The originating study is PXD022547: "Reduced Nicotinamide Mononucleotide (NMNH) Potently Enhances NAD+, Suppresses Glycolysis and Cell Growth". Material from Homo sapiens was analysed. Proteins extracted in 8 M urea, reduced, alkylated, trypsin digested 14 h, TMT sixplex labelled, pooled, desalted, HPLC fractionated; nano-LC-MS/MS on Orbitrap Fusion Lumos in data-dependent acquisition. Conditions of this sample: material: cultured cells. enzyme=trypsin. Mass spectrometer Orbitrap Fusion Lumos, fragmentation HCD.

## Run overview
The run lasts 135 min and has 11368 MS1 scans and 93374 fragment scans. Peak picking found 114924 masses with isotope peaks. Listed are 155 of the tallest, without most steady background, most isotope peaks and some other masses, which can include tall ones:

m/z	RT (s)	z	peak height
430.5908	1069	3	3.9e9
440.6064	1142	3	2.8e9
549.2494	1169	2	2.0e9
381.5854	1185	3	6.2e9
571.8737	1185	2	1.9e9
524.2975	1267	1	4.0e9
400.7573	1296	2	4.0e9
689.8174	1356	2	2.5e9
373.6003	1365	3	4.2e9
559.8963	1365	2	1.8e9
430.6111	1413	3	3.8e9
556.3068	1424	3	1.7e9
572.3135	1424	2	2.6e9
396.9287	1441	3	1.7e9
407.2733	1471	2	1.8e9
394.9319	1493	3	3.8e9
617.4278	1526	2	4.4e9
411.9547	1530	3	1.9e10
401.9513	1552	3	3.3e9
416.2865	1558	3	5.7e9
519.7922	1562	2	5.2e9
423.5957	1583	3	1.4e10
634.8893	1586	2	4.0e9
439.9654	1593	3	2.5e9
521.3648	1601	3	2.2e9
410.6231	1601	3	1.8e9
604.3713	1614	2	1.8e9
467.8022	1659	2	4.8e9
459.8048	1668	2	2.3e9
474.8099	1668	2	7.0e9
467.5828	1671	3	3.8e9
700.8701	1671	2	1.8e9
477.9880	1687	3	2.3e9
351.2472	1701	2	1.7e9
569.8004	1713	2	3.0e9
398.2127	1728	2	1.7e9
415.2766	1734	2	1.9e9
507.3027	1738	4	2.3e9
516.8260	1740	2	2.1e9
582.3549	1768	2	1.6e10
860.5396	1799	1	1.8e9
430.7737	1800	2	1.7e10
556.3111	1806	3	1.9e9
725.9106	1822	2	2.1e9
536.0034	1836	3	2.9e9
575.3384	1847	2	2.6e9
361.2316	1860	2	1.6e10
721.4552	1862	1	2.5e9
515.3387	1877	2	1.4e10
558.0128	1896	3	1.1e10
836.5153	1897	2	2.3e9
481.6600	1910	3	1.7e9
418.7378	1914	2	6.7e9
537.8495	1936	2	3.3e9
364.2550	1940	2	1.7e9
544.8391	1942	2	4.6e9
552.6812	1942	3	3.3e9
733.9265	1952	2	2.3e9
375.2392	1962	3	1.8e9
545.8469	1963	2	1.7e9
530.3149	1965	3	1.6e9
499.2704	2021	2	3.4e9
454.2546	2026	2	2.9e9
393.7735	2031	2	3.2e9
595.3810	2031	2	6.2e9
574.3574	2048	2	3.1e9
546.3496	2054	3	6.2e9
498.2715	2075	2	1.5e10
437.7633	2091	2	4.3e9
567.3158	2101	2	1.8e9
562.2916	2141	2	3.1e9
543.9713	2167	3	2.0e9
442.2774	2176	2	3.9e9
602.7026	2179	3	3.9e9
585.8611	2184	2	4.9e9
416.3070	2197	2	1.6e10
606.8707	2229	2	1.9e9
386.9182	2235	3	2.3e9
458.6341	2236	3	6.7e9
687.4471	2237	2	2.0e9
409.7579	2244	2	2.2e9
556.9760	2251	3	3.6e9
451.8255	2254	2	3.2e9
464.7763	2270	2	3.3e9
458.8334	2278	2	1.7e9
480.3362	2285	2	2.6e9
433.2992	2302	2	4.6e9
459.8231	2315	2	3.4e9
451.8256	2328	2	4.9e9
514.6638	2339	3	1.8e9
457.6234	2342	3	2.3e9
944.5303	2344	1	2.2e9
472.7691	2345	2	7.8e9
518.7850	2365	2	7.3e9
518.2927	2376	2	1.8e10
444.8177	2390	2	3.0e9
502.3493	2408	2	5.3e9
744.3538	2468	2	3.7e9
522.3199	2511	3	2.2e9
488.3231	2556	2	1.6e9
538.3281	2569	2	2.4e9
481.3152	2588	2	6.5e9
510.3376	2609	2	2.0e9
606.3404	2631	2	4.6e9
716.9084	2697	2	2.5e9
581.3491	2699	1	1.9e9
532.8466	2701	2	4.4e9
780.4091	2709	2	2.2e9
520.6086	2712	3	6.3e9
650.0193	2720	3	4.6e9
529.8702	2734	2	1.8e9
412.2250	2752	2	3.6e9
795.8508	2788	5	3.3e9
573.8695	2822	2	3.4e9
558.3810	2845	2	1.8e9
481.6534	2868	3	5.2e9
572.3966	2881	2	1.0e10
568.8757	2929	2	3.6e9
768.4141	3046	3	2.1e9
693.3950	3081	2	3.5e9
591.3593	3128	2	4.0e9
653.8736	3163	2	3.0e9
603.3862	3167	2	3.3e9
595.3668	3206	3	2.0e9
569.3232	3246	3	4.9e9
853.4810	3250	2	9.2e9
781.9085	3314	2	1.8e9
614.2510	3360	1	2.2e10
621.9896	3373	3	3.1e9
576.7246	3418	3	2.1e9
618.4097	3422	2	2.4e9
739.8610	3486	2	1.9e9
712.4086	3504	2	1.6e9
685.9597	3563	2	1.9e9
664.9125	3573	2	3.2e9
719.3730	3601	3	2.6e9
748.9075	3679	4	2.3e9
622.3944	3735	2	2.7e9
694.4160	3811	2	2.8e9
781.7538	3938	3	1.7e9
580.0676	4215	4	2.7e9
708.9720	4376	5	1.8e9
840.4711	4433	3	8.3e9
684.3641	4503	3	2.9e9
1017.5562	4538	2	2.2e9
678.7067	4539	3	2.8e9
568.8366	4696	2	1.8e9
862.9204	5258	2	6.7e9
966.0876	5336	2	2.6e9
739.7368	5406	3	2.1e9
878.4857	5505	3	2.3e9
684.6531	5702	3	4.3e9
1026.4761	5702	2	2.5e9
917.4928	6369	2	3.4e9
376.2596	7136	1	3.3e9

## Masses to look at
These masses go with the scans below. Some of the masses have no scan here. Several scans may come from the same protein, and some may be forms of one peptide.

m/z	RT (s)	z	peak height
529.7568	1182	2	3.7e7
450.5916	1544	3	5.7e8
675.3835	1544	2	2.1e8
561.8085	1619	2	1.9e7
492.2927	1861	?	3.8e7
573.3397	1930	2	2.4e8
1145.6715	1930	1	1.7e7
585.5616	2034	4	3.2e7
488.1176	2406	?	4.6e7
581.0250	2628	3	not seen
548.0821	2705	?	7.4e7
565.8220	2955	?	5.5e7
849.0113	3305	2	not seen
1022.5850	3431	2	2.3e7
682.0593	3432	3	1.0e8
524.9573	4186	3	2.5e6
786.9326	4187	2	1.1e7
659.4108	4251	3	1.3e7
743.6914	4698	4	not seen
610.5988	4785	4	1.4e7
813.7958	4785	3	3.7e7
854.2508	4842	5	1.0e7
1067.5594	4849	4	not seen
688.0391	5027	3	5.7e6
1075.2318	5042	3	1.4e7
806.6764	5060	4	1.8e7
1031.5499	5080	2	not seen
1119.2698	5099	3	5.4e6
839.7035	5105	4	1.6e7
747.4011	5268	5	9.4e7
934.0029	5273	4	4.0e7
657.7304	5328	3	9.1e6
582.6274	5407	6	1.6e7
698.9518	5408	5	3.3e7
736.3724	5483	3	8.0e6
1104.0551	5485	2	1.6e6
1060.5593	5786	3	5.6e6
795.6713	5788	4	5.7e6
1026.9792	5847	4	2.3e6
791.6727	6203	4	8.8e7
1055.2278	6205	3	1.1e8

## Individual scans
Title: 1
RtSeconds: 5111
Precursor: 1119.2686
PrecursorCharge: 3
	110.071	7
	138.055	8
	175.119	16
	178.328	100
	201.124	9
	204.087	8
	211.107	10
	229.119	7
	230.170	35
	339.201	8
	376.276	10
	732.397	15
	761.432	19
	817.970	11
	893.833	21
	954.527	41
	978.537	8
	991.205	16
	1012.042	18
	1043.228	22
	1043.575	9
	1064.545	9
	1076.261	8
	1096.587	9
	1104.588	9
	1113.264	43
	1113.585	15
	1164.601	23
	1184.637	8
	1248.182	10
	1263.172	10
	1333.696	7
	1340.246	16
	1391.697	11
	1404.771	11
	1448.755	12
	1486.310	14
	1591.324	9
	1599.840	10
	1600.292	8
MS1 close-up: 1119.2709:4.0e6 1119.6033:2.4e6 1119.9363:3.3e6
Assignment: EVGVYEALK(tmt)DDSWLK(tmt)GEFVTTVQQR - high, 99%
Protein: Malate dehydrogenase, cytoplasmic (MDH1, P40925)
Fragment annotation: 175.119 (y1) | 201.124 (a2) | 211.107 (b2-H2O) | 229.119 (b2) | 230.170 (whole tag) | 732.397 (y6) | 761.432 (y11 2+) | 817.970 (y12 2+) | 954.527 (y14 2+) | 978.537 (y8) | 1012.042 (y15 2+) | 1043.228 (y23 3+) | 1076.261 (y24 3+) | 1096.587 (b15 2+) | 1113.264 (prec-H2O 3+) | 1113.585 (prec-NH3 3+) | 1164.601 (y10) | 1248.182 (y17 2+) | 1263.172 (b18 2+) | 1333.696 (b10) | 1340.246 (y19 2+) | 1404.771 (y20 2+) | 1448.755 (b11) | 1486.310 (y21 2+) | 1591.324 (b24 2+)

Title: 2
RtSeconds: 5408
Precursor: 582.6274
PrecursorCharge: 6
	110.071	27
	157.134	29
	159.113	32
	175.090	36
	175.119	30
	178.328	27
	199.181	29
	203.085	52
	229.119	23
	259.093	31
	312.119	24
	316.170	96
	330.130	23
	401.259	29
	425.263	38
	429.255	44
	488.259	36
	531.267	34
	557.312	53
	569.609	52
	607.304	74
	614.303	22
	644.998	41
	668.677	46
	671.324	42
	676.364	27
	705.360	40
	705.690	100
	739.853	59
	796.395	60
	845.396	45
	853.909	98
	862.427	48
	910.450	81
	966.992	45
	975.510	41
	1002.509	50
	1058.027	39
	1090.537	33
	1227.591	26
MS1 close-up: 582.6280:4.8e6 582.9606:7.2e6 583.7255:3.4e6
Assignment: MALIQMGSVEEAVQALIDLHNHDLGENHHLR - high, 99%
Protein: Polypyrimidine tract-binding protein 1 (PTBP1, P26599)
Fragment annotation: 110.071 (immonium H) | 175.090 (a2) | 175.119 (y1) | 203.085 (b2) | 229.119 (VE internal) | 259.093 (EE internal) | 312.119 (EEA-H2O internal) | 316.170 (b3) | 330.130 (EEA internal) | 401.259 (a4) | 425.263 (y3) | 429.255 (b4) | 488.259 (y8 2+) | 531.267 (y13 3+) | 557.312 (b5) | 569.609 (y14 3+) | 607.304 (y15 3+) | 614.303 (y10 2+) | 644.998 (y16 3+) | 668.677 (y17 3+) | 671.324 (y11 2+) | 676.364 (y5) | 739.853 (y12 2+) | 796.395 (y13 2+) | 845.396 (y7-NH3) | 853.909 (y14 2+) | 862.427 (y7) | 910.450 (y15 2+) | 966.992 (y16 2+) | 975.510 (y8) | 1002.509 (y17 2+) | 1058.027 (y18-NH3 2+) | 1090.537 (y9) | 1227.591 (y10)

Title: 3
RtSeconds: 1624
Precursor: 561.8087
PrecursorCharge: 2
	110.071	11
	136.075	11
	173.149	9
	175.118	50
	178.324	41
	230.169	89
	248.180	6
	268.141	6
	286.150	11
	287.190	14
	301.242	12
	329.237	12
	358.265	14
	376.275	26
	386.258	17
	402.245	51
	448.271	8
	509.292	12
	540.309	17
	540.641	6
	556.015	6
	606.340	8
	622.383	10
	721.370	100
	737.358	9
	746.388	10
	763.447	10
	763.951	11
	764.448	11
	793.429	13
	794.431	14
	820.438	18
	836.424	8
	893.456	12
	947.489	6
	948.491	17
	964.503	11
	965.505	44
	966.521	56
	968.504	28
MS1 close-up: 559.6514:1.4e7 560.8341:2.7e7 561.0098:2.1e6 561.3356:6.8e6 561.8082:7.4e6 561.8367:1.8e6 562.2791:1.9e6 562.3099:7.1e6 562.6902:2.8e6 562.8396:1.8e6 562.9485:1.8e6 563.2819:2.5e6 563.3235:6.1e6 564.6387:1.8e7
Assignment: (tmt)-GVYGDVQR - high, 99%
Protein: Polypyrimidine tract-binding protein 1 (PTBP1, P26599) (or a close relative)
Fragment annotation: 136.075 (immonium Y) | 175.118 (y1) | 230.169 (whole tag) | 286.150 (y2-NH3) | 287.190 (b1) | 358.265 (a2) | 386.258 (b2) | 402.245 (y3) | 606.340 (b4) | 721.370 (b5) | 737.358 (y6) | 820.438 (b6) | 836.424 (y7) | 948.491 (b7)

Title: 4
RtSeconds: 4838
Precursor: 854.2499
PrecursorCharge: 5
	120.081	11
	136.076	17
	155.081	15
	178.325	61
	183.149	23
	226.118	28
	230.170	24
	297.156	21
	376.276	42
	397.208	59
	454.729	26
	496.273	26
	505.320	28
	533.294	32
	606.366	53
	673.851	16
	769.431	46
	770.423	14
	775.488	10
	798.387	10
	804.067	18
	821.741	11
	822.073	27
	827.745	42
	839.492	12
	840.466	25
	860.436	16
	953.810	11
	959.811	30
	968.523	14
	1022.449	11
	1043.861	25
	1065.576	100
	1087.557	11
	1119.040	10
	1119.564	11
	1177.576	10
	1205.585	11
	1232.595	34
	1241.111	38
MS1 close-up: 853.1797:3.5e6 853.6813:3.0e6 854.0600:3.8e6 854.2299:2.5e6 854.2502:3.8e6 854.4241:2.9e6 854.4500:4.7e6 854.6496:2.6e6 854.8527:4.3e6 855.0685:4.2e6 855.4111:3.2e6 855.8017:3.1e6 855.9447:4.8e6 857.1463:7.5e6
Assignment: QDLPK(tmt)DC(cam)FIIYQGHHGDVGAPIADVILPGAAYTEK(tmt) - fairly high, 90%
Protein: NADH-ubiquinone oxidoreductase 75 kDa subunit, mitochondrial (NDUFS1, P28331)
Fragment annotation: 120.081 (immonium F) | 136.076 (immonium Y) | 155.081 (PG internal) | 226.118 (GAP internal) | 230.170 (whole tag) | 297.156 (PGAA internal) | 376.276 (y1) | 397.208 (PIAD internal) | 496.273 (PIADV internal) | 505.320 (y2) | 533.294 (y8 2+) | 606.366 (y3) | 673.851 (b9 2+) | 769.431 (y4) | 804.067 (b19 3+) | 827.745 (b20 3+) | 840.466 (y5) | 959.811 (b24 3+) | 968.523 (y7) | 1065.576 (y8) | 1119.040 (b17-NH3 2+) | 1205.585 (b19 2+) | 1232.595 (b20-NH3 2+) | 1241.111 (b20 2+)

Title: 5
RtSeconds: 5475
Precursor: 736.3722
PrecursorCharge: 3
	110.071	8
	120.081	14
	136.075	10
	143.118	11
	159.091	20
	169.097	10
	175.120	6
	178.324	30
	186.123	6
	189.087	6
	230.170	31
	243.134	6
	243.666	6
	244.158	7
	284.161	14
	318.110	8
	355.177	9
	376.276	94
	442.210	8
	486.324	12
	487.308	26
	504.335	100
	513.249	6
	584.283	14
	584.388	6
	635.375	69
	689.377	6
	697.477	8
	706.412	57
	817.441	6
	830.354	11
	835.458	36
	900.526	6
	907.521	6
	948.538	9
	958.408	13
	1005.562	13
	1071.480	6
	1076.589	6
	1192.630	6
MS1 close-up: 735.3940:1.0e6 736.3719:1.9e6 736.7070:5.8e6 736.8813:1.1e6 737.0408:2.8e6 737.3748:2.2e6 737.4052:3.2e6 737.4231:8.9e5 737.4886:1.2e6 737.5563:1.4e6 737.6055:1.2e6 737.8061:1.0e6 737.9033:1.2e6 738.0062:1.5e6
Assignment: TSLPAWSAAMDAGLEAMQK(tmt) - high, 99%
Protein: Triokinase/FMN cyclase (TKFC, Q3LXA3)
Fragment annotation: 159.091 (immonium W) | 169.097 (PA internal) | 189.087 (b2) | 230.170 (whole tag) | 243.134 (LE internal) | 244.158 (y2-NH3 2+) | 284.161 (b3-H2O) | 318.110 (AMD internal) | 355.177 (PAW internal) | 376.276 (y1) | 442.210 (PAWS internal) | 486.324 (y2-H2O) | 487.308 (y2-NH3) | 504.335 (y2) | 513.249 (PAWSA internal) | 584.283 (PAWSAA internal) | 635.375 (y3) | 706.412 (y4) | 817.441 (y5-H2O) | 835.458 (y5) | 948.538 (y6) | 1005.562 (y7) | 1076.589 (y8)

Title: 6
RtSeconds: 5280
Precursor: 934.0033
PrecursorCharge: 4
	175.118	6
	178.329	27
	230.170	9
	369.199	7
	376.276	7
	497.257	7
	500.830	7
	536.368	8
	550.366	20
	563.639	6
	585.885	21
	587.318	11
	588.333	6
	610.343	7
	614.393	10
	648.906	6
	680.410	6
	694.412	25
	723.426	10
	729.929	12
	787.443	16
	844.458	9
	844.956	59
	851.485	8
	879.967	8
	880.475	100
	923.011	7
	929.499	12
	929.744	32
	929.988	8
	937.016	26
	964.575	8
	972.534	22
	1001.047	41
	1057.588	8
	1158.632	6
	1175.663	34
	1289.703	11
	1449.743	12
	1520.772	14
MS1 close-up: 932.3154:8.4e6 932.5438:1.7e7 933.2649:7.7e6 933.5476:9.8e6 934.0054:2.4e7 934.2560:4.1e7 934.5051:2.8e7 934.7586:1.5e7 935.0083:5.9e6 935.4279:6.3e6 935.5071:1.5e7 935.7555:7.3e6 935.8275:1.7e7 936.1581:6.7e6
Assignment: (tmt)-K(tmt)LVNSVAGC(cam)ADDALAGLVAC(cam)NPNLQLLQGHR - high, 99%
Protein: Triokinase/FMN cyclase (TKFC, Q3LXA3)
Fragment annotation: 175.118 (y1) | 230.170 (whole tag) | 369.199 (y3) | 497.257 (y4) | 500.830 (b5 2+) | 550.366 (b6 2+) | 585.885 (b7 2+) | 588.333 (y10 2+) | 610.343 (y5) | 614.393 (b8 2+) | 694.412 (b9 2+) | 723.426 (y6) | 729.929 (b10 2+) | 787.443 (b11 2+) | 844.956 (b12 2+) | 851.485 (y7) | 880.475 (b13 2+) | 929.499 (prec-H2O 4+) | 929.744 (prec-NH3 4+) | 929.988 (prec-NH3 4+ M+1) | 937.016 (b14 2+) | 964.575 (y8) | 972.534 (b15 2+) | 1001.047 (b16 2+) | 1057.588 (b17 2+) | 1158.632 (y10-NH3) | 1175.663 (y10) | 1289.703 (y11) | 1449.743 (y12) | 1520.772 (y13)

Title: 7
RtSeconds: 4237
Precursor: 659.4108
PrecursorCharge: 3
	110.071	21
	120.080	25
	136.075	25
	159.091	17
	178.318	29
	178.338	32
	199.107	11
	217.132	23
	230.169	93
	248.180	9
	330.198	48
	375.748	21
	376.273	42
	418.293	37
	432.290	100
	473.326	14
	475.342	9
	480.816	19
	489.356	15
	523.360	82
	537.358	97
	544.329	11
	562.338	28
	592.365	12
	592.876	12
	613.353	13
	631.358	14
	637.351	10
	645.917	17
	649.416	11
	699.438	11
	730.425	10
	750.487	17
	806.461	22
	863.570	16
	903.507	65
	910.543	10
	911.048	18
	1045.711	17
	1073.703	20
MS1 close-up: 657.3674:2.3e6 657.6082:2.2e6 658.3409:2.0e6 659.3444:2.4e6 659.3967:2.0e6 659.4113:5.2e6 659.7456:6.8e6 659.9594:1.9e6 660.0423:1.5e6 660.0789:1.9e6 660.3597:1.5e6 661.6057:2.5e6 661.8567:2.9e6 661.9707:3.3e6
Assignment: (tmt)-YK(tmt)LPIPFPEGK(tmt) - high, 99%
Protein: Serine/threonine-protein kinase VRK2 (VRK2, Q86Y07)
Fragment annotation: 120.080 (immonium F) | 136.075 (immonium Y) | 230.169 (whole tag) | 330.198 (y4 2+) | 375.748 (b2 2+) | 376.273 (y1) | 432.290 (b3 2+) | 480.816 (b4 2+) | 537.358 (b5 2+) | 544.329 (y3-H2O) | 562.338 (y3) | 699.438 (b8-NH3 2+) | 750.487 (b2) | 806.461 (y5) | 863.570 (b3) | 903.507 (y6) | 1045.711 (a5) | 1073.703 (b5)

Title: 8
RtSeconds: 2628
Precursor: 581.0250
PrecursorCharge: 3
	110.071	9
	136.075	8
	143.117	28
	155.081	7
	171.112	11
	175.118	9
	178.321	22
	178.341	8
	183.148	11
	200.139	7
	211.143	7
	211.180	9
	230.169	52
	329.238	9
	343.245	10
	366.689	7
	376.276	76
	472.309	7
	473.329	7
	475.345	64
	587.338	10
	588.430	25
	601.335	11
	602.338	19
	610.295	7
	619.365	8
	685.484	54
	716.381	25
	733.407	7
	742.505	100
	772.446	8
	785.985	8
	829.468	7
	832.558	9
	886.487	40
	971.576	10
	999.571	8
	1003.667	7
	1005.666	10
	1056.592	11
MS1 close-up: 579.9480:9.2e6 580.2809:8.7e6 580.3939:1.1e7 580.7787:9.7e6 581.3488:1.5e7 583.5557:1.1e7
Assignment: AVEDK(tmt)NIGPLVK(tmt) - high, 99%
Protein: NADH-ubiquinone oxidoreductase 75 kDa subunit, mitochondrial (NDUFS1, P28331)
Fragment annotation: 143.117 (a2) | 155.081 (GP internal) | 171.112 (b2) | 183.148 (PL-CO internal) | 211.143 (PL internal) | 230.169 (whole tag) | 343.245 (y4 2+) | 376.276 (y1) | 472.309 (K(tmt)N internal) | 475.345 (y2) | 587.338 (DK(tmt)N internal) | 588.430 (y3) | 602.338 (EDK(tmt) internal) | 685.484 (y4) | 716.381 (EDK(tmt)N internal) | 742.505 (y5) | 772.446 (b5) | 785.985 (y10 2+) | 886.487 (b6) | 971.576 (a7) | 999.571 (b7) | 1056.592 (b8)

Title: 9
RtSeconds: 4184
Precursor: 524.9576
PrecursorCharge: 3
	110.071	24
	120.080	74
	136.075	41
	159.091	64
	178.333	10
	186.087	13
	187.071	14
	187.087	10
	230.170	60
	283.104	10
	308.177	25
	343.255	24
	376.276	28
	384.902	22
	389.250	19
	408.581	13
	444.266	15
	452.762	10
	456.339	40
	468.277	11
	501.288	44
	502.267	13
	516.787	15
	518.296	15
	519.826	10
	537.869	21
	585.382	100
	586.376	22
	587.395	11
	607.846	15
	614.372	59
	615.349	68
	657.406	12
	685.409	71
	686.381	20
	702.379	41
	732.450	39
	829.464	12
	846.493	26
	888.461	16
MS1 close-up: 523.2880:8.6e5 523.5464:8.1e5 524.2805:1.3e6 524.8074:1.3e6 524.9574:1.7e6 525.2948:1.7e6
Assignment: (tmt)-VDGIAWSPETRL - high, 99%
Protein: Nucleoporin Nup37 (NUP37, Q8NFH4)
Fragment annotation: 159.091 (immonium W) | 230.170 (whole tag) | 308.177 (y5 2+) | 389.250 (y3) | 444.266 (b2) | 501.288 (b3) | 518.296 (y4) | 586.376 (a4) | 614.372 (b4) | 615.349 (y5) | 685.409 (b5) | 702.379 (y6) | 888.461 (y7)

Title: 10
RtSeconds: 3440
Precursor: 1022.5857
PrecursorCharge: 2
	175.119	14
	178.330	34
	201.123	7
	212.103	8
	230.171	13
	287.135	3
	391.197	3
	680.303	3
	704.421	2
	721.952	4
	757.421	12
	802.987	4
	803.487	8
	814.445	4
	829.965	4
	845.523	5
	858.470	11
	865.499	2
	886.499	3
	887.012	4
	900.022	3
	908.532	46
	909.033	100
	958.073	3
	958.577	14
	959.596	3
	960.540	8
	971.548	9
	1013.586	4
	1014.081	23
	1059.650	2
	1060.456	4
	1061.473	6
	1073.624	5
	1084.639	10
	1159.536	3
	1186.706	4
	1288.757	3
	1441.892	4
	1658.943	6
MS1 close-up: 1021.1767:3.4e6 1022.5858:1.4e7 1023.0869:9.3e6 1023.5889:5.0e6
Assignment: EVPNYK(tmt)LITPAVVSER - high, 99%
Protein: Small ribosomal subunit protein eS25 (RPS25, P62851)
Fragment annotation: 175.119 (y1) | 201.123 (a2) | 212.103 (PN internal) | 230.171 (whole tag) | 287.135 (y2-NH3) | 391.197 (y3) | 757.421 (y7) | 802.987 (y12 2+) | 858.470 (y8) | 900.022 (y14-NH3 2+) | 908.532 (y14 2+) | 909.033 (y14 2+ M+1) | 958.073 (y15 2+) | 960.540 (b6) | 971.548 (y9) | 1013.586 (prec-H2O 2+) | 1014.081 (prec-NH3 2+) | 1073.624 (b7) | 1084.639 (y10) | 1186.706 (b8) | 1441.892 (y11)

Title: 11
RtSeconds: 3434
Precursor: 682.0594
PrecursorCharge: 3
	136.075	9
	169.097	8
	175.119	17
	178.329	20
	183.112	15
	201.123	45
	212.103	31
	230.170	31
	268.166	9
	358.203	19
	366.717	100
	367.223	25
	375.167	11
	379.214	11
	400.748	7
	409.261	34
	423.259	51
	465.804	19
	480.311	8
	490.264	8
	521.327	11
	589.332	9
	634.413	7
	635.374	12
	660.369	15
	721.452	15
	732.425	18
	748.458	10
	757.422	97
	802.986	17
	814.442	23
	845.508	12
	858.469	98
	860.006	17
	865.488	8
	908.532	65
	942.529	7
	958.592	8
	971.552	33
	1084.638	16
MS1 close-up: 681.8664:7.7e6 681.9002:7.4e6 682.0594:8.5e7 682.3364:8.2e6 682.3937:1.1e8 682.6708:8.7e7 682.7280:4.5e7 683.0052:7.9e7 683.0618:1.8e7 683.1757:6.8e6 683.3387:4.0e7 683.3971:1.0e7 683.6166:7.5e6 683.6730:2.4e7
The same neutral mass as scan 10, at another charge and at about the same time. Shared peaks include scan 10's y1, y7, y8, y9, y10, y12 2+ and y14 2+.
Assignment: EVPNYK(tmt)LITPAVVSER - high, 99%
Protein: Small ribosomal subunit protein eS25 (RPS25, P62851)
Fragment annotation: 136.075 (immonium Y) | 169.097 (PA internal) | 175.119 (y1) | 201.123 (a2) | 212.103 (PN internal) | 230.170 (whole tag) | 268.166 (PAV internal) | 375.167 (PNY internal) | 379.214 (y7 2+) | 490.264 (y4) | 521.327 (YK(tmt) internal) | 589.332 (y5) | 634.413 (YK(tmt)L internal) | 635.374 (b9-H2O 2+) | 660.369 (y6) | 721.452 (y11 2+) | 732.425 (PNYK(tmt) internal) | 748.458 (NYK(tmt)L internal) | 757.422 (y7) | 802.986 (y12 2+) | 845.508 (PNYK(tmt)L internal) | 858.469 (y8) | 860.006 (y13 2+) | 908.532 (y14 2+) | 942.529 (b6-H2O) | 958.592 (PNYK(tmt)LI internal) | 971.552 (y9) | 1084.638 (y10)

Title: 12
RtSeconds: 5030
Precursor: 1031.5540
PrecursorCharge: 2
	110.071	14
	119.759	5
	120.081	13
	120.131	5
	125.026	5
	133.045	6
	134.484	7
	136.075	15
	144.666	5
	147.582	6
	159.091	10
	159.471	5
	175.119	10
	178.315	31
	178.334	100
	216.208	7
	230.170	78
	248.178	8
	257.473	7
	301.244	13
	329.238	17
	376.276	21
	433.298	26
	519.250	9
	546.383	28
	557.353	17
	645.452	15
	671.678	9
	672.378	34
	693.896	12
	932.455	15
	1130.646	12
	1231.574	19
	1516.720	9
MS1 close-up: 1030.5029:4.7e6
Assignment: (tmt)-VLDDMEGNQWVLGK(tmt) - high, 99%
Protein: Serine/threonine-protein kinase VRK2 (VRK2, Q86Y07)
Fragment annotation: 159.091 (immonium W) | 230.170 (whole tag) | 301.244 (a1) | 329.238 (b1) | 376.276 (y1) | 433.298 (y2) | 546.383 (y3) | 557.353 (b3) | 645.452 (y4) | 672.378 (b4) | 932.455 (b6) | 1130.646 (y8) | 1231.574 (b9) | 1516.720 (b11)

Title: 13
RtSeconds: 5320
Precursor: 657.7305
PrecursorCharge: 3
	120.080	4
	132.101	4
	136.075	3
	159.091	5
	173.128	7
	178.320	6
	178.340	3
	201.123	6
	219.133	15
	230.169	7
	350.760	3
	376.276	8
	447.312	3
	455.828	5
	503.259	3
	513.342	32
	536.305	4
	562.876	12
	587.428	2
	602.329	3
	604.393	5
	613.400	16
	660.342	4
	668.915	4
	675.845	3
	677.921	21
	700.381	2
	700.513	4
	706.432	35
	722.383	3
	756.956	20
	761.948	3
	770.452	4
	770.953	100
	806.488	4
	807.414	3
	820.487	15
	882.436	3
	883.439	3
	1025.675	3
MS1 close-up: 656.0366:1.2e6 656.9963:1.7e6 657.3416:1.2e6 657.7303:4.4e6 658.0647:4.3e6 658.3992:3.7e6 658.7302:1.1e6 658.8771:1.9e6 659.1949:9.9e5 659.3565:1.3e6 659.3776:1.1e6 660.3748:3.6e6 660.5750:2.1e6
Assignment: (tmt)-K(tmt)LPIDVTEGEVISL - high, 99%
Protein: Polypyrimidine tract-binding protein 1 (PTBP1, P26599)
Fragment annotation: 132.101 (y1) | 201.123 (y2-H2O) | 219.133 (y2) | 230.169 (whole tag) | 350.760 (b2 2+) | 447.312 (b4-NH3 2+) | 455.828 (b4 2+) | 513.342 (b5 2+) | 562.876 (b6 2+) | 587.428 (b1) | 604.393 (b7-H2O 2+) | 613.400 (b7 2+) | 668.915 (b8-H2O 2+) | 677.921 (b8 2+) | 700.513 (b2) | 706.432 (b9 2+) | 761.948 (b10-H2O 2+) | 770.953 (b10 2+) | 820.487 (b11 2+) | 1025.675 (b5)

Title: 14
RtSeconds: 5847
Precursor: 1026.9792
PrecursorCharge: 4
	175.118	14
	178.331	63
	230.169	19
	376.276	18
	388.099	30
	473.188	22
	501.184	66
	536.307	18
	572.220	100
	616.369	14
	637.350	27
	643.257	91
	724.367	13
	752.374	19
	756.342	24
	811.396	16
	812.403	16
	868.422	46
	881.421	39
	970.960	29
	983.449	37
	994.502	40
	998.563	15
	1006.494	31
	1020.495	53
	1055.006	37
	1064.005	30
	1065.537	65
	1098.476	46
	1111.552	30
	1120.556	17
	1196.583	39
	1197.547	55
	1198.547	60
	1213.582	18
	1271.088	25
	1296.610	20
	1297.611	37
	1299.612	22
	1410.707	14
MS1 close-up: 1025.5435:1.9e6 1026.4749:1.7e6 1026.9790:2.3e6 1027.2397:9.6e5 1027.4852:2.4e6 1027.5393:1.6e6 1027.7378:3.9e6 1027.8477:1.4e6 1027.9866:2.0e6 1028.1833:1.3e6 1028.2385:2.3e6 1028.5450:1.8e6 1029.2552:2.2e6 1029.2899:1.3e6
Assignment: no peptide assigned

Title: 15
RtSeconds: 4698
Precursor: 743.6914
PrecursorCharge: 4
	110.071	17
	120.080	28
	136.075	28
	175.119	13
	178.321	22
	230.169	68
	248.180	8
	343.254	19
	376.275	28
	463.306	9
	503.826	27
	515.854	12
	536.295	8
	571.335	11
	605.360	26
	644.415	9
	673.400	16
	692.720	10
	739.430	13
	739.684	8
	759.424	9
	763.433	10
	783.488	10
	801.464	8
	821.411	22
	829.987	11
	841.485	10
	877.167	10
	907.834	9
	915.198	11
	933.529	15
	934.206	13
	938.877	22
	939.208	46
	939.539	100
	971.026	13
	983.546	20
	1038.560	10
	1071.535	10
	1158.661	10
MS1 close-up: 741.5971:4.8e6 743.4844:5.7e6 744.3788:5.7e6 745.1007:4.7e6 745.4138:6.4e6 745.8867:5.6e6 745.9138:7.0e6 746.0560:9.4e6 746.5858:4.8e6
Assignment: (tmt)-LNNLVLFDK(tmt)ATYDK(tmt)LC(cam)K(tmt) - fairly high, 85%
Protein: Small ribosomal subunit protein eS25 (RPS25, P62851)
Fragment annotation: 120.080 (immonium F) | 136.075 (immonium Y) | 230.169 (whole tag) | 343.254 (b1) | 376.275 (y1) | 503.826 (y4 2+) | 536.295 (y2) | 571.335 (b3) | 605.360 (y9 3+) | 692.720 (y11 3+) | 739.430 (prec-NH3 4+) | 739.684 (prec-NH3 4+ M+1) | 763.433 (y13 3+) | 783.488 (b5) | 877.167 (y16 3+) | 983.546 (b13 2+) | 1158.661 (b8)

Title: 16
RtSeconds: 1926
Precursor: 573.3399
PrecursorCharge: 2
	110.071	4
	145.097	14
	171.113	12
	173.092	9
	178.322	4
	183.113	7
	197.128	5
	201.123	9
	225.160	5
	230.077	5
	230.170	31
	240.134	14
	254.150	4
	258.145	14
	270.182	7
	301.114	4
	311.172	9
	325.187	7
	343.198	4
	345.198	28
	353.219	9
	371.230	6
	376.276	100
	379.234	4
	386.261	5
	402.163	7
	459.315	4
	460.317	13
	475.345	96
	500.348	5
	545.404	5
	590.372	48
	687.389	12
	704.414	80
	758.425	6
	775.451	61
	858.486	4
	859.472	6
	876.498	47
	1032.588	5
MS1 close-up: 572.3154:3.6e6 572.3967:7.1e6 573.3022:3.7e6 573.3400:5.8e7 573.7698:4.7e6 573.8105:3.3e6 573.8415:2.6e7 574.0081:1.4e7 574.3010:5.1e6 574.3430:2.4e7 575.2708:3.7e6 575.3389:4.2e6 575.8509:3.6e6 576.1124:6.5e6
Assignment: LGVTANDVK(tmt) - high, 99%
Protein: Malate dehydrogenase, cytoplasmic (MDH1, P40925)
Fragment annotation: 145.097 (TA-CO internal) | 171.113 (b2) | 173.092 (TA internal) | 183.113 (VT-H2O internal) | 201.123 (VT internal) | 230.077 (ND internal) | 230.170 (whole tag) | 240.134 (GVT-H2O internal) | 258.145 (GVT internal) | 270.182 (b3) | 301.114 (AND internal) | 353.219 (b4-H2O) | 371.230 (b4) | 376.276 (y1) | 402.163 (TAND internal) | 475.345 (y2) | 590.372 (y3) | 687.389 (y4-NH3) | 704.414 (y4) | 758.425 (y5-NH3) | 775.451 (y5) | 858.486 (y6-H2O) | 859.472 (y6-NH3) | 876.498 (y6) | 1032.588 (y8)

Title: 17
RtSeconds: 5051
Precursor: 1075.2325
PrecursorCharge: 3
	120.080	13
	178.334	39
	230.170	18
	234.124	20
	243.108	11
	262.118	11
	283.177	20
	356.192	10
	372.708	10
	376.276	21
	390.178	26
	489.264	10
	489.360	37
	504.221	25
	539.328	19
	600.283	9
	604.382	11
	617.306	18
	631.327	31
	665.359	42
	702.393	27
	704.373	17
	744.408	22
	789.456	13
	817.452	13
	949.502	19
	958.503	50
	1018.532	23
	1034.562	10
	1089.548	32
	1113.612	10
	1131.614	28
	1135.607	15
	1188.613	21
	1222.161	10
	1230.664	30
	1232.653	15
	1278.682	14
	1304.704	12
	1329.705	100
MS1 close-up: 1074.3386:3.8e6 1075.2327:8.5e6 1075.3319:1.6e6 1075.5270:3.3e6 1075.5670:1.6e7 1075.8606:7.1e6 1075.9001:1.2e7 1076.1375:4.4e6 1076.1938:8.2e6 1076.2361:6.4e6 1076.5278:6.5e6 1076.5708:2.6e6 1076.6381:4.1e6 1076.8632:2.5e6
Assignment: NFQNIFPPSATLHLSNIPPSVSEEDLK(tmt) - fairly high, 90%
Protein: Polypyrimidine tract-binding protein 1 (PTBP1, P26599)
Fragment annotation: 120.080 (immonium F) | 230.170 (whole tag) | 234.124 (a2) | 243.108 (QN internal) | 262.118 (b2) | 356.192 (QNI internal) | 376.276 (y1) | 390.178 (b3) | 489.360 (y2) | 504.221 (b4) | 600.283 (b5-NH3) | 604.382 (y3) | 617.306 (b5) | 665.359 (y10 2+) | 949.502 (y6) | 1135.607 (y8) | 1222.161 (y21-NH3 2+) | 1230.664 (y21 2+) | 1232.653 (y9) | 1329.705 (y10)

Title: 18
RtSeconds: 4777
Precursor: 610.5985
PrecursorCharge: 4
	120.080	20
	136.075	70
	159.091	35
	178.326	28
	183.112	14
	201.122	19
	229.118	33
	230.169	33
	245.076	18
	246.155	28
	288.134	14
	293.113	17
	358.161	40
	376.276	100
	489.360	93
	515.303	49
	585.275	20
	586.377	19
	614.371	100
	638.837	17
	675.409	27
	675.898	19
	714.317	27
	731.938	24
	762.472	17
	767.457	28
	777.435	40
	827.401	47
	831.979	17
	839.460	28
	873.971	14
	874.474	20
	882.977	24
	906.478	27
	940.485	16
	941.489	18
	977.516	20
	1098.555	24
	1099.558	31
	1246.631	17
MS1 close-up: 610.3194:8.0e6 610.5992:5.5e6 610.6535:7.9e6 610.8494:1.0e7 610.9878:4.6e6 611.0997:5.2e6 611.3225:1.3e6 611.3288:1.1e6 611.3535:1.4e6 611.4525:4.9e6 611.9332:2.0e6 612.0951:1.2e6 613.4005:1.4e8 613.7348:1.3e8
Assignment: (tmt)-EVGVYEALK(tmt)DDSWLK(tmt) - high, 99%
Protein: Malate dehydrogenase, cytoplasmic (MDH1, P40925)
Fragment annotation: 136.075 (immonium Y) | 159.091 (immonium W) | 230.169 (whole tag) | 293.113 (YE internal) | 376.276 (y1) | 489.360 (y2) | 515.303 (b3) | 586.377 (a4) | 614.371 (b4) | 731.938 (y8 2+) | 762.472 (y4) | 767.457 (y9 2+) | 777.435 (b5) | 831.979 (y10 2+) | 839.460 (b11 2+) | 873.971 (b12-H2O 2+) | 874.474 (b12-H2O 2+ M+1) | 882.977 (b12 2+) | 906.478 (b6) | 977.516 (b7)

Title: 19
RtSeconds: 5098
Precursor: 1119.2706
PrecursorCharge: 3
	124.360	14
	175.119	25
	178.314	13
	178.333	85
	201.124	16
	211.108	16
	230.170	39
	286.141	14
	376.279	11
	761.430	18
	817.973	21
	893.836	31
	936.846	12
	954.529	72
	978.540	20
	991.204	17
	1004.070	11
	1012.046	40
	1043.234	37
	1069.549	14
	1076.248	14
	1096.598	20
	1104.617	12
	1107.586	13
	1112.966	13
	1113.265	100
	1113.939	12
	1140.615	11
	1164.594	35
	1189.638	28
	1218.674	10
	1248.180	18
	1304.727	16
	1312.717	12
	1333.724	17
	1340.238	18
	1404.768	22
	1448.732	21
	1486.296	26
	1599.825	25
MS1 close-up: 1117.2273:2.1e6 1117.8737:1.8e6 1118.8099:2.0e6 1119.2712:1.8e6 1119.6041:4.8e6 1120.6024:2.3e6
The same precursor as scan 1 and at about the same time. Shared peaks include that scan's y14 2+, y15 2+, y17 2+, y19 2+, y20 2+, y21 2+, y23 3+ and y24 3+.
Assignment: EVGVYEALK(tmt)DDSWLK(tmt)GEFVTTVQQR - high, 99%
Protein: Malate dehydrogenase, cytoplasmic (MDH1, P40925)
Fragment annotation: 175.119 (y1) | 201.124 (a2) | 211.108 (b2-H2O) | 230.170 (whole tag) | 286.141 (b3) | 761.430 (y11 2+) | 817.973 (y12 2+) | 954.529 (y14 2+) | 978.540 (y8) | 1012.046 (y15 2+) | 1043.234 (y23 3+) | 1069.549 (y16 2+) | 1076.248 (y24 3+) | 1096.598 (b15 2+) | 1107.586 (y9) | 1113.265 (prec-H2O 3+) | 1164.594 (y10) | 1189.638 (b17 2+) | 1218.674 (b9) | 1248.180 (y17 2+) | 1304.727 (y18 2+) | 1312.717 (b19 2+) | 1333.724 (b10) | 1340.238 (y19 2+) | 1404.768 (y20 2+) | 1448.732 (b11) | 1486.296 (y21 2+)

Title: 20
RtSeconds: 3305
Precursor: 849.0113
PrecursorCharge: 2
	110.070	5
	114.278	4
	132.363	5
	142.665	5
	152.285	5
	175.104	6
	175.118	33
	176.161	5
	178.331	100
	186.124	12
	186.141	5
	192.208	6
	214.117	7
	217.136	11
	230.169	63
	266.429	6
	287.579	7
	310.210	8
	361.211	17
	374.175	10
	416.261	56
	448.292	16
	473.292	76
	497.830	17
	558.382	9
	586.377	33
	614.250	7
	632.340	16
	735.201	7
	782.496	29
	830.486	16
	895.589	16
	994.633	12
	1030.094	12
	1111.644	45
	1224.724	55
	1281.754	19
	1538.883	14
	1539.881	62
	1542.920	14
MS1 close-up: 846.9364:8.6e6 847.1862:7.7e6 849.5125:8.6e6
Assignment: K(tmt)DIPVLVATDVAAR - medium, 80% or (tmt)-KDIPVLVATDVAAR - very low, 15%
Positional isomers that this scan does not fully resolve.
Protein: ATP-dependent RNA helicase DDX42 (DDX42, Q86XP3)
Fragment annotation under the best match: 175.118 (y1) | 230.169 (whole tag) | 310.210 (IPV internal) | 416.261 (y4) | 473.292 (b2) | 497.830 (b7 2+) | 558.382 (a3) | 586.377 (b3) | 632.340 (y6) | 782.496 (b5) | 895.589 (b6) | 994.633 (b7) | 1111.644 (y11) | 1224.724 (y12) | 1281.754 (b10)

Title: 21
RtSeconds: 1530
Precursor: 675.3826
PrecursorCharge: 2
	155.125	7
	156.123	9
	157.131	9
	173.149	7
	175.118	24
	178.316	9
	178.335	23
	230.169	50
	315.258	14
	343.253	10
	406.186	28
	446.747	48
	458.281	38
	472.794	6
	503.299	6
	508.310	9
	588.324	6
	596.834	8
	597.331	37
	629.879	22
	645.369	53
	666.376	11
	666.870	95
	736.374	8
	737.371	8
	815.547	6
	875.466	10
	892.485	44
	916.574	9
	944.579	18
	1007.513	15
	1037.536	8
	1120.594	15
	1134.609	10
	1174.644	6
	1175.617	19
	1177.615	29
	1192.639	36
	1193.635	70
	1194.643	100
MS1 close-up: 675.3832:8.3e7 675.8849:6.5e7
Assignment: (tmt)-IDK(tmt)EAC(cam)R - high, 99%
Protein: Coactosin-like protein (COTL1, Q14019)
Fragment annotation: 175.118 (y1) | 230.169 (whole tag) | 315.258 (a1) | 343.253 (b1) | 406.186 (y3) | 446.747 (y5 2+) | 458.281 (b2) | 472.794 (b4 2+) | 508.310 (b5 2+) | 588.324 (b6 2+) | 666.376 (prec-H2O 2+) | 666.870 (prec-NH3 2+) | 875.466 (y5-NH3) | 892.485 (y5) | 944.579 (b4) | 1007.513 (y6)

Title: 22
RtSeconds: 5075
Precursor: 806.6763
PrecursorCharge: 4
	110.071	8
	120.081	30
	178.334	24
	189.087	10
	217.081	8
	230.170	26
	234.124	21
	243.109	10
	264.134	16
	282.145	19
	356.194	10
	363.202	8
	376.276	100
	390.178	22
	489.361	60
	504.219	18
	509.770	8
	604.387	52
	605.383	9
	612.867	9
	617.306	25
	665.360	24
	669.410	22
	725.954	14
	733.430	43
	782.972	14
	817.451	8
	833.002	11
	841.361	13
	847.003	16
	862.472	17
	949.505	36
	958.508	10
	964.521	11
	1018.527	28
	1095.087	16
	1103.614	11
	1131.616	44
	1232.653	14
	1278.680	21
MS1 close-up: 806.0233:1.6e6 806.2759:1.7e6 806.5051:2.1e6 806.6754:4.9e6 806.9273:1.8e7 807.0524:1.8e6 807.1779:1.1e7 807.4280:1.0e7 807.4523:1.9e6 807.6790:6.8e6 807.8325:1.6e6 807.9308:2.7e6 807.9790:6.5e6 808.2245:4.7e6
Same neutral mass as scan 17, at another charge and at about the same time. Shared peaks include scan 17's b4, b5, y1, y2, y3, y6, y9 and y10 2+.
Assignment: NFQNIFPPSATLHLSNIPPSVSEEDLK(tmt) - fairly high, 90%
Protein: Polypyrimidine tract-binding protein 1 (PTBP1, P26599)
Fragment annotation: 110.071 (immonium H) | 120.081 (immonium F) | 189.087 (SE-CO internal) | 217.081 (SE internal) | 230.170 (whole tag) | 234.124 (a2) | 243.109 (QN internal) | 264.134 (PPS-H2O internal) | 282.145 (PPS internal) | 356.194 (QNI internal) | 376.276 (y1) | 390.178 (b3) | 489.361 (y2) | 504.219 (b4) | 604.387 (y3) | 617.306 (b5) | 665.360 (y10 2+) | 733.430 (y4) | 862.472 (y5) | 949.505 (y6) | 1232.653 (y9)

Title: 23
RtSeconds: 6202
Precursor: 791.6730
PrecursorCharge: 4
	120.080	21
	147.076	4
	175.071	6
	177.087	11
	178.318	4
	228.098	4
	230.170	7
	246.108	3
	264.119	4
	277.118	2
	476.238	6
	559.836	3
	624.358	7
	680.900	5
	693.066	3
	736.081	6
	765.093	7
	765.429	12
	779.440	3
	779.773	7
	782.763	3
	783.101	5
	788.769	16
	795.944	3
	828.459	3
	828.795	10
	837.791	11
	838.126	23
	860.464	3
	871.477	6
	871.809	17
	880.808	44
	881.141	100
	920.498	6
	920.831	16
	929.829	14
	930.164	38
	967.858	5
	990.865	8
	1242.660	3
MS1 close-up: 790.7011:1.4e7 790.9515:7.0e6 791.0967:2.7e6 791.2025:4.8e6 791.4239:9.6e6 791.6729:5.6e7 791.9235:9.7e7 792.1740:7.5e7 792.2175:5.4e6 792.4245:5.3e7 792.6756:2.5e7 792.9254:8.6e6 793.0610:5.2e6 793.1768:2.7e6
Assignment: (tmt)-MDLTAK(tmt)ELTEEK(tmt)ESAFEFLSSA - high, 99%
Protein: Malate dehydrogenase, cytoplasmic (MDH1, P40925)
Fragment annotation: 120.080 (immonium F) | 177.087 (y2) | 230.170 (whole tag) | 246.108 (y3-H2O) | 264.119 (y3) | 476.238 (b2) | 559.836 (b6 2+) | 624.358 (b7 2+) | 680.900 (b8 2+) | 693.066 (b12 3+) | 736.081 (b13 3+) | 765.093 (b14 3+) | 765.429 (b14 3+ M+1) | 788.769 (b15 3+) | 795.944 (b10 2+) | 837.791 (b16 3+) | 838.126 (b16 3+ M+1) | 860.464 (b11 2+) | 880.808 (b17 3+) | 881.141 (b17 3+ M+1) | 929.829 (b18 3+) | 930.164 (b18 3+ M+1)

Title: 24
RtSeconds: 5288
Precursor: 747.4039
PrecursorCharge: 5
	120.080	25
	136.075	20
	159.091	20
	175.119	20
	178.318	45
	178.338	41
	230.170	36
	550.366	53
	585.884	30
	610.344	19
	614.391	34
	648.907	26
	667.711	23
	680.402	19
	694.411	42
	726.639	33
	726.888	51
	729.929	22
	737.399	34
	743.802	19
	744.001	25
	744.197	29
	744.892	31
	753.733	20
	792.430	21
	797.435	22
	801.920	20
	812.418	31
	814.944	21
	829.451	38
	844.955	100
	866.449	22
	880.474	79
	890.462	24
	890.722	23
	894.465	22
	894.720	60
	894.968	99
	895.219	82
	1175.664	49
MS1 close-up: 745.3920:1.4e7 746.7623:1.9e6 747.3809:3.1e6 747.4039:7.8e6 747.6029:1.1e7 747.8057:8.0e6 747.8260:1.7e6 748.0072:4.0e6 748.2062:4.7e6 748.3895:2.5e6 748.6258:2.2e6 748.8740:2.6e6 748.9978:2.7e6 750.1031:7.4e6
Same neutral mass as scan 6, at another charge and at about the same time. Shared peaks include that scan's b8 2+, b9 2+, b10 2+, b12 2+, b13 2+, y1, y5 and y10.
Assignment: (tmt)-K(tmt)LVNSVAGC(cam)ADDALAGLVAC(cam)NPNLQLLQGHR - fairly high, 90%
Protein: Triokinase/FMN cyclase (TKFC, Q3LXA3)
Fragment annotation: 175.119 (y1) | 230.170 (whole tag) | 550.366 (b6 2+) | 585.884 (b7 2+) | 610.344 (y5) | 614.391 (b8 2+) | 694.411 (b9 2+) | 729.929 (b10 2+) | 743.802 (prec-H2O 5+) | 744.001 (prec-NH3 5+) | 744.197 (prec-NH3 5+ M+1) | 844.955 (b12 2+) | 880.474 (b13 2+) | 1175.664 (y10)

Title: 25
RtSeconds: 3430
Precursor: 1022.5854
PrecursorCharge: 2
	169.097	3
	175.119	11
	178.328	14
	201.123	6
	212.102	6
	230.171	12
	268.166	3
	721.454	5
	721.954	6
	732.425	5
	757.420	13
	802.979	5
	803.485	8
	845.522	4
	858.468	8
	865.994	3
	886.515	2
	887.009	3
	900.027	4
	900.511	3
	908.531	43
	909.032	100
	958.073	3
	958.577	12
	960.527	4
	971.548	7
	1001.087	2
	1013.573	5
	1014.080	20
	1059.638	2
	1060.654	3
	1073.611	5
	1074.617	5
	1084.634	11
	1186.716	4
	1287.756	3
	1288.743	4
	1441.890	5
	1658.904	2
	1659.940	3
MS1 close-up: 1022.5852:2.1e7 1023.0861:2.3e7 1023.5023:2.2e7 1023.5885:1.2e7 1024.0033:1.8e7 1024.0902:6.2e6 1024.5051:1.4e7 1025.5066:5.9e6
Same neutral mass as scan 11, at another charge and at about the same time. Shared peaks include scan 11's y1, y7, y8, y9, y10, y11 2+, y12 2+ and y14 2+.
Assignment: EVPNYK(tmt)LITPAVVSER - high, 99%
Protein: Small ribosomal subunit protein eS25 (RPS25, P62851)
Fragment annotation: 169.097 (PA internal) | 175.119 (y1) | 201.123 (a2) | 212.102 (PN internal) | 230.171 (whole tag) | 268.166 (PAV internal) | 721.454 (y11 2+) | 721.954 (y11 2+ M+1) | 732.425 (PNYK(tmt) internal) | 757.420 (y7) | 802.979 (y12 2+) | 803.485 (y12 2+ M+1) | 858.468 (y8) | 900.027 (y14-NH3 2+) | 908.531 (y14 2+) | 958.073 (y15 2+) | 960.527 (b6) | 971.548 (y9) | 1013.573 (prec-H2O 2+) | 1014.080 (prec-NH3 2+) | 1073.611 (b7) | 1074.617 (b7 M+1) | 1084.634 (y10) | 1186.716 (b8) | 1287.756 (b9) | 1441.890 (y11)

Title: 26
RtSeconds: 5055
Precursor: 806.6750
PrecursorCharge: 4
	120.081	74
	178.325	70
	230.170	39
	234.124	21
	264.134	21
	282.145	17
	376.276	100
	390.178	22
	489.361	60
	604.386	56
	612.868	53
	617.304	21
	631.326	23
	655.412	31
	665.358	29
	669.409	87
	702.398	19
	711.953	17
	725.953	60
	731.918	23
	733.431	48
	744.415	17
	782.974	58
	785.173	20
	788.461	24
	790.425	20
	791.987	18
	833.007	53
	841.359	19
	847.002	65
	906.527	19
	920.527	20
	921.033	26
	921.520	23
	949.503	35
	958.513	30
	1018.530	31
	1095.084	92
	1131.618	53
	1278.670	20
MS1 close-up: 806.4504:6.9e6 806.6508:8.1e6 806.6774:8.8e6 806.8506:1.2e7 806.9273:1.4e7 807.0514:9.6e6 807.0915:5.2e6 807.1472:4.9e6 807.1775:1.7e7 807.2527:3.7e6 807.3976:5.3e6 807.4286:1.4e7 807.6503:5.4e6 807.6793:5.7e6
The same neutral mass as scan 17, at another charge and at about the same time. The peaks in common include that scan's b3, b5, y1, y2, y3, y6 and y10 2+.
Assignment: NFQNIFPPSATLHLSNIPPSVSEEDLK(tmt) - fairly high, 90%
Protein: Polypyrimidine tract-binding protein 1 (PTBP1, P26599)
Fragment annotation: 120.081 (immonium F) | 230.170 (whole tag) | 234.124 (a2) | 264.134 (PPS-H2O internal) | 282.145 (PPS internal) | 376.276 (y1) | 390.178 (b3) | 489.361 (y2) | 604.386 (y3) | 617.304 (b5) | 665.358 (y10 2+) | 733.431 (y4) | 949.503 (y6)

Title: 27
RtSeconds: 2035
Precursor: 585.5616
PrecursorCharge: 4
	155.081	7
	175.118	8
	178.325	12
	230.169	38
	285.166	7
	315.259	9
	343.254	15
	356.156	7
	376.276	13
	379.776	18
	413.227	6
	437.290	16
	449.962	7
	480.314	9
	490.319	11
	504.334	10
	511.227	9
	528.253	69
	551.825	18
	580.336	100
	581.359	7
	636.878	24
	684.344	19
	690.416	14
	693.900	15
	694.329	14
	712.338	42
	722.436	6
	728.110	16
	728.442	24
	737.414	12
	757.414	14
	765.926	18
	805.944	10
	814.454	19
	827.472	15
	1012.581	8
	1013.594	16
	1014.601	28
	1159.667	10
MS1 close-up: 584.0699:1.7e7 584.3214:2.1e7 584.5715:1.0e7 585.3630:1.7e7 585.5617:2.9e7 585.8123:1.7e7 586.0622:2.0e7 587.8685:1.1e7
Assignment: RQQDPSPGSNLGGGDDLK(tmt)LR - high, 99%
Protein: Isoform 2 of Core-binding factor subunit beta (CBFB, Q13951-2)
Fragment annotation: 155.081 (PG internal) | 175.118 (y1) | 230.169 (whole tag) | 285.166 (b2) | 356.156 (PGSN internal) | 379.776 (y4 2+) | 413.227 (b3) | 437.290 (y5 2+) | 511.227 (b4-NH3) | 528.253 (b4) | 551.825 (y8 2+) | 580.336 (y9 2+) | 636.878 (y10 2+) | 684.344 (a6) | 693.900 (y11 2+) | 694.329 (b6-H2O) | 712.338 (b6) | 737.414 (y12 2+) | 757.414 (y13-NH3 2+) | 765.926 (y13 2+) | 805.944 (y14-NH3 2+) | 814.454 (y14 2+) | 1159.667 (y9)

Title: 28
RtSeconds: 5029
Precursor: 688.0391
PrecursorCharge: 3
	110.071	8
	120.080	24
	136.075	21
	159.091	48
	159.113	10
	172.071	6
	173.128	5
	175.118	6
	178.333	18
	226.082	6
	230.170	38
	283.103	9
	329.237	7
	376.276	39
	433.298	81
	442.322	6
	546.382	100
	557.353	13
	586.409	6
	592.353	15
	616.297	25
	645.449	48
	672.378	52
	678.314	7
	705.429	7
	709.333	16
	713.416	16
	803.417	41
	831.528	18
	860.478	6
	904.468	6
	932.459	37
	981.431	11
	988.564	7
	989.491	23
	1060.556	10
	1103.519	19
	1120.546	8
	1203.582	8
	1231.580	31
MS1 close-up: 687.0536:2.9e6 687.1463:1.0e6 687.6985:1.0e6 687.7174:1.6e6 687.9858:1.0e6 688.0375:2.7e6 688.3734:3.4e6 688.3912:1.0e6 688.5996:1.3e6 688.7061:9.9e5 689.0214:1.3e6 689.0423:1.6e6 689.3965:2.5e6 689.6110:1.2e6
Same neutral mass as scan 12, at another charge and at about the same time. Shared peaks include scan 12's b3, b4, b6, b9, y1, y2, y3 and y4.
Assignment: (tmt)-VLDDMEGNQWVLGK(tmt) - high, 99%
Protein: Serine/threonine-protein kinase VRK2 (VRK2, Q86Y07)
Fragment annotation: 159.091 (immonium W) | 172.071 (GN internal) | 230.170 (whole tag) | 329.237 (b1) | 376.276 (y1) | 433.298 (y2) | 442.322 (b2) | 546.382 (y3) | 557.353 (b3) | 645.449 (y4) | 672.378 (b4) | 803.417 (b5) | 831.528 (y5) | 904.468 (a6) | 932.459 (b6) | 989.491 (b7) | 1103.519 (b8) | 1203.582 (a9) | 1231.580 (b9)

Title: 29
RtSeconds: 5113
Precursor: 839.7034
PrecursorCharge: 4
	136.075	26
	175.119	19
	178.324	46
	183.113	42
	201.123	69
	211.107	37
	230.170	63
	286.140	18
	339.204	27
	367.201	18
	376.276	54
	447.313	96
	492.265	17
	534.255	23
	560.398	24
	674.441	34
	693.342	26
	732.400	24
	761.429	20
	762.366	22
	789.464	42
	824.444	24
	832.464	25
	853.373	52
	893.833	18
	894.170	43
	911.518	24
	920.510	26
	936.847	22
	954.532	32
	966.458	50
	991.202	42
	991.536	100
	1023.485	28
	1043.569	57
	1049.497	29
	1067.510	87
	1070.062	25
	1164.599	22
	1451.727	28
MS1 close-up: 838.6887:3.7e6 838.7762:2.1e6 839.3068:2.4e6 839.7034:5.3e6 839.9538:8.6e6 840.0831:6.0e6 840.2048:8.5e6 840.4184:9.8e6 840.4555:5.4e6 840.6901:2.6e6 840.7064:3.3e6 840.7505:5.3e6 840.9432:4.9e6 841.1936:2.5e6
Same neutral mass as scan 1, at another charge and at about the same time. Recurring here: scan 1's y1, y6, y10, y11 2+ and y14 2+.
Assignment: EVGVYEALK(tmt)DDSWLK(tmt)GEFVTTVQQR - fairly high, 90%
Protein: Malate dehydrogenase, cytoplasmic (MDH1, P40925)
Fragment annotation: 136.075 (immonium Y) | 175.119 (y1) | 201.123 (a2) | 211.107 (b2-H2O) | 230.170 (whole tag) | 286.140 (b3) | 367.201 (b4-H2O) | 732.400 (y6) | 761.429 (y11 2+) | 832.464 (y17 3+) | 893.833 (y19 3+) | 894.170 (y19 3+ M+1) | 936.847 (y20 3+) | 954.532 (y14 2+) | 991.202 (y21 3+) | 991.536 (y21 3+ M+1) | 1164.599 (y10)

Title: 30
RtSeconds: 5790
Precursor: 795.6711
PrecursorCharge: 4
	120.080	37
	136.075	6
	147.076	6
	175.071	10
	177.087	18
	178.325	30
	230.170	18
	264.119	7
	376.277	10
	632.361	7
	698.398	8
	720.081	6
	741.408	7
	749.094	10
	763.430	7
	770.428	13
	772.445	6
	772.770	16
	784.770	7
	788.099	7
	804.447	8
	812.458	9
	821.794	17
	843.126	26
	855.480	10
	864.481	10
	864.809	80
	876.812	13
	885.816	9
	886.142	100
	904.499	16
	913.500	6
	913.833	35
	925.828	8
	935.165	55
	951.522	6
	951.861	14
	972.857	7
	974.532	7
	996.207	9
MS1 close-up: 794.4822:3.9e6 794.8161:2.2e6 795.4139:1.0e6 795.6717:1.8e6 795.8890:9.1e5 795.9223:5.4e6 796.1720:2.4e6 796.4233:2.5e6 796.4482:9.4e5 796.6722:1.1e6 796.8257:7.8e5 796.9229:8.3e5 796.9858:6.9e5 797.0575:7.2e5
Compared with scan 23, the neutral mass is about 15.99 Da heavier. Shared peaks include that scan's y2 and y3. Shifted by that mass, divided by the ion's charge: that scan's b7 2+ to 632.361, b12 3+ to 698.398, b13 3+ to 741.408, b14 3+ to 770.428, b16 3+ to 843.126.
Assignment: (tmt)-M(ox)DLTAK(tmt)ELTEEK(tmt)ESAFEFLSSA - fairly high, 90%
Protein: Malate dehydrogenase, cytoplasmic (MDH1, P40925)
Fragment annotation: 120.080 (immonium F) | 147.076 (SS-CO internal) | 175.071 (SS internal) | 177.087 (y2) | 230.170 (whole tag) | 264.119 (y3) | 632.361 (b7 2+) | 698.398 (b12 3+) | 741.408 (b13 3+) | 770.428 (b14 3+) | 843.126 (b16 3+) | 886.142 (b17 3+) | 935.165 (b18 3+) | 972.857 (b19 3+)

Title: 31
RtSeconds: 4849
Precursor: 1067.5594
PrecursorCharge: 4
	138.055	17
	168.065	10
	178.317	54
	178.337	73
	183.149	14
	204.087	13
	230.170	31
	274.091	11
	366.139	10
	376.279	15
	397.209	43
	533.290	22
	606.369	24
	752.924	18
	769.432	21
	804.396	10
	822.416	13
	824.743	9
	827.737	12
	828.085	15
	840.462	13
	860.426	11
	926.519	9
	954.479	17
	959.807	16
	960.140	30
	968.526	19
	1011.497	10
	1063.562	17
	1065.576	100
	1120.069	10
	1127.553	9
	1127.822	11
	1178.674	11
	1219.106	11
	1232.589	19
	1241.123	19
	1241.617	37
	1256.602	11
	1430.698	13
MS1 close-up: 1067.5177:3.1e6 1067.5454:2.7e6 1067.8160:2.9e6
Same neutral mass as scan 4, in a different charge state and at about the same time. Recurring here: scan 4's b24 3+, y1, y3, y4, y5, y7, y8 and y8 2+.
Assignment: QDLPK(tmt)DC(cam)FIIYQGHHGDVGAPIADVILPGAAYTEK(tmt) - fairly high, 90%
Protein: NADH-ubiquinone oxidoreductase 75 kDa subunit, mitochondrial (NDUFS1, P28331)
Fragment annotation: 230.170 (whole tag) | 376.279 (y1) | 397.209 (PIAD internal) | 533.290 (y8 2+) | 606.369 (y3) | 769.432 (y4) | 827.737 (b20 3+) | 840.462 (y5) | 926.519 (b6) | 959.807 (b24 3+) | 960.140 (b24 3+ M+1) | 968.526 (y7) | 1065.576 (y8) | 1127.553 (b17 2+) | 1178.674 (y9) | 1232.589 (b20-NH3 2+) | 1241.123 (b20 2+) | 1241.617 (b20 2+ M+1) | 1430.698 (b24-NH3 2+)

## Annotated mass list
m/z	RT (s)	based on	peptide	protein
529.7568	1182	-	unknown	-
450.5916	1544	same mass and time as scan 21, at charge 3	(tmt)-IDK(tmt)EAC(cam)R	COTL1
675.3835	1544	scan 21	(tmt)-IDK(tmt)EAC(cam)R	COTL1
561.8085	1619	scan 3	(tmt)-GVYGDVQR	PTBP1 (or a close relative)
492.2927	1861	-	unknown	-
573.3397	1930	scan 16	LGVTANDVK(tmt)	MDH1
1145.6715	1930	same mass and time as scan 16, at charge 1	LGVTANDVK(tmt)	MDH1
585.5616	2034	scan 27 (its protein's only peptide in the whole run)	RQQDPSPGSNLGGGDDLK(tmt)LR	CBFB (rests on one peptide)
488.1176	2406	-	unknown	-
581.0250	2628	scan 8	AVEDK(tmt)NIGPLVK(tmt)	NDUFS1
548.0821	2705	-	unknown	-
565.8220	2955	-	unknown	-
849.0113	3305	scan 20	K(tmt)DIPVLVATDVAAR (site uncertain)	DDX42
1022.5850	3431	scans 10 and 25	EVPNYK(tmt)LITPAVVSER	RPS25
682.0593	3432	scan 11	EVPNYK(tmt)LITPAVVSER	RPS25
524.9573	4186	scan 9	(tmt)-VDGIAWSPETRL	NUP37
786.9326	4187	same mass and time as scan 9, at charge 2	(tmt)-VDGIAWSPETRL	NUP37
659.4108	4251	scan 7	(tmt)-YK(tmt)LPIPFPEGK(tmt)	VRK2
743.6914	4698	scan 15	(tmt)-LNNLVLFDK(tmt)ATYDK(tmt)LC(cam)K(tmt)	RPS25
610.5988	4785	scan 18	(tmt)-EVGVYEALK(tmt)DDSWLK(tmt)	MDH1
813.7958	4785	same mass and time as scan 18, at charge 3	(tmt)-EVGVYEALK(tmt)DDSWLK(tmt)	MDH1
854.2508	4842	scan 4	QDLPK(tmt)DC(cam)FIIYQGHHGDVGAPIADVILPGAAYTEK(tmt)	NDUFS1
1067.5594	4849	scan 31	QDLPK(tmt)DC(cam)FIIYQGHHGDVGAPIADVILPGAAYTEK(tmt)	NDUFS1
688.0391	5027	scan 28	(tmt)-VLDDMEGNQWVLGK(tmt)	VRK2
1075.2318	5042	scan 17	NFQNIFPPSATLHLSNIPPSVSEEDLK(tmt)	PTBP1
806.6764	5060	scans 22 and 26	NFQNIFPPSATLHLSNIPPSVSEEDLK(tmt)	PTBP1
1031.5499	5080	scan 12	(tmt)-VLDDMEGNQWVLGK(tmt)	VRK2
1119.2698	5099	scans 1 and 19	EVGVYEALK(tmt)DDSWLK(tmt)GEFVTTVQQR	MDH1
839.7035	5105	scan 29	EVGVYEALK(tmt)DDSWLK(tmt)GEFVTTVQQR	MDH1
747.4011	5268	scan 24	(tmt)-K(tmt)LVNSVAGC(cam)ADDALAGLVAC(cam)NPNLQLLQGHR	TKFC
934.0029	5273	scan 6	(tmt)-K(tmt)LVNSVAGC(cam)ADDALAGLVAC(cam)NPNLQLLQGHR	TKFC
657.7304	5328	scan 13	(tmt)-K(tmt)LPIDVTEGEVISL	PTBP1
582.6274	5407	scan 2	MALIQMGSVEEAVQALIDLHNHDLGENHHLR	PTBP1
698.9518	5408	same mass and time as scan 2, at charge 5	MALIQMGSVEEAVQALIDLHNHDLGENHHLR	PTBP1
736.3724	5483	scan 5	TSLPAWSAAMDAGLEAMQK(tmt)	TKFC
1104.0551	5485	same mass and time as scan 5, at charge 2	TSLPAWSAAMDAGLEAMQK(tmt)	TKFC
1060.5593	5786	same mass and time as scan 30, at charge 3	(tmt)-M(ox)DLTAK(tmt)ELTEEK(tmt)ESAFEFLSSA	MDH1
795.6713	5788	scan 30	(tmt)-M(ox)DLTAK(tmt)ELTEEK(tmt)ESAFEFLSSA	MDH1
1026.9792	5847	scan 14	unknown	-
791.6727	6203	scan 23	(tmt)-MDLTAK(tmt)ELTEEK(tmt)ESAFEFLSSA	MDH1
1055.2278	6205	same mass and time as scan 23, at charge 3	(tmt)-MDLTAK(tmt)ELTEEK(tmt)ESAFEFLSSA	MDH1

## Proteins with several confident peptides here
- Scans 1, 16, 18, 19, 23, 29 and 30: 4 peptides of Malate dehydrogenase, cytoplasmic (MDH1, P40925). These scans cover residues 171-179, 206-230 and 313-334 of its 334 residues.
- Scans 2, 3, 13, 17, 22 and 26: 4 peptides of Polypyrimidine tract-binding protein 1 (PTBP1, P26599). These scans cover residues 65-78, 385-392, 471-497 and 519-549 of its 557 residues. 1 of the peptides could also come from a close relative.
- Scans 4, 8 and 31: 2 peptides of NADH-ubiquinone oxidoreductase 75 kDa subunit, mitochondrial (NDUFS1, P28331). These scans cover residues 159-170 and 558-592 of its 727 residues.
- Scans 5, 6 and 24: 2 peptides of Triokinase/FMN cyclase (TKFC, Q3LXA3). These scans cover residues 5-35 and 466-484 of its 575 residues.
- Scans 7, 12 and 28: 2 peptides of Serine/threonine-protein kinase VRK2 (VRK2, Q86Y07). These scans cover residues 9-33 of its 508 residues.
- Scans 10, 11, 15 and 25: 2 peptides of Small ribosomal subunit protein eS25 (RPS25, P62851). These scans cover residues 44-76 of its 125 residues.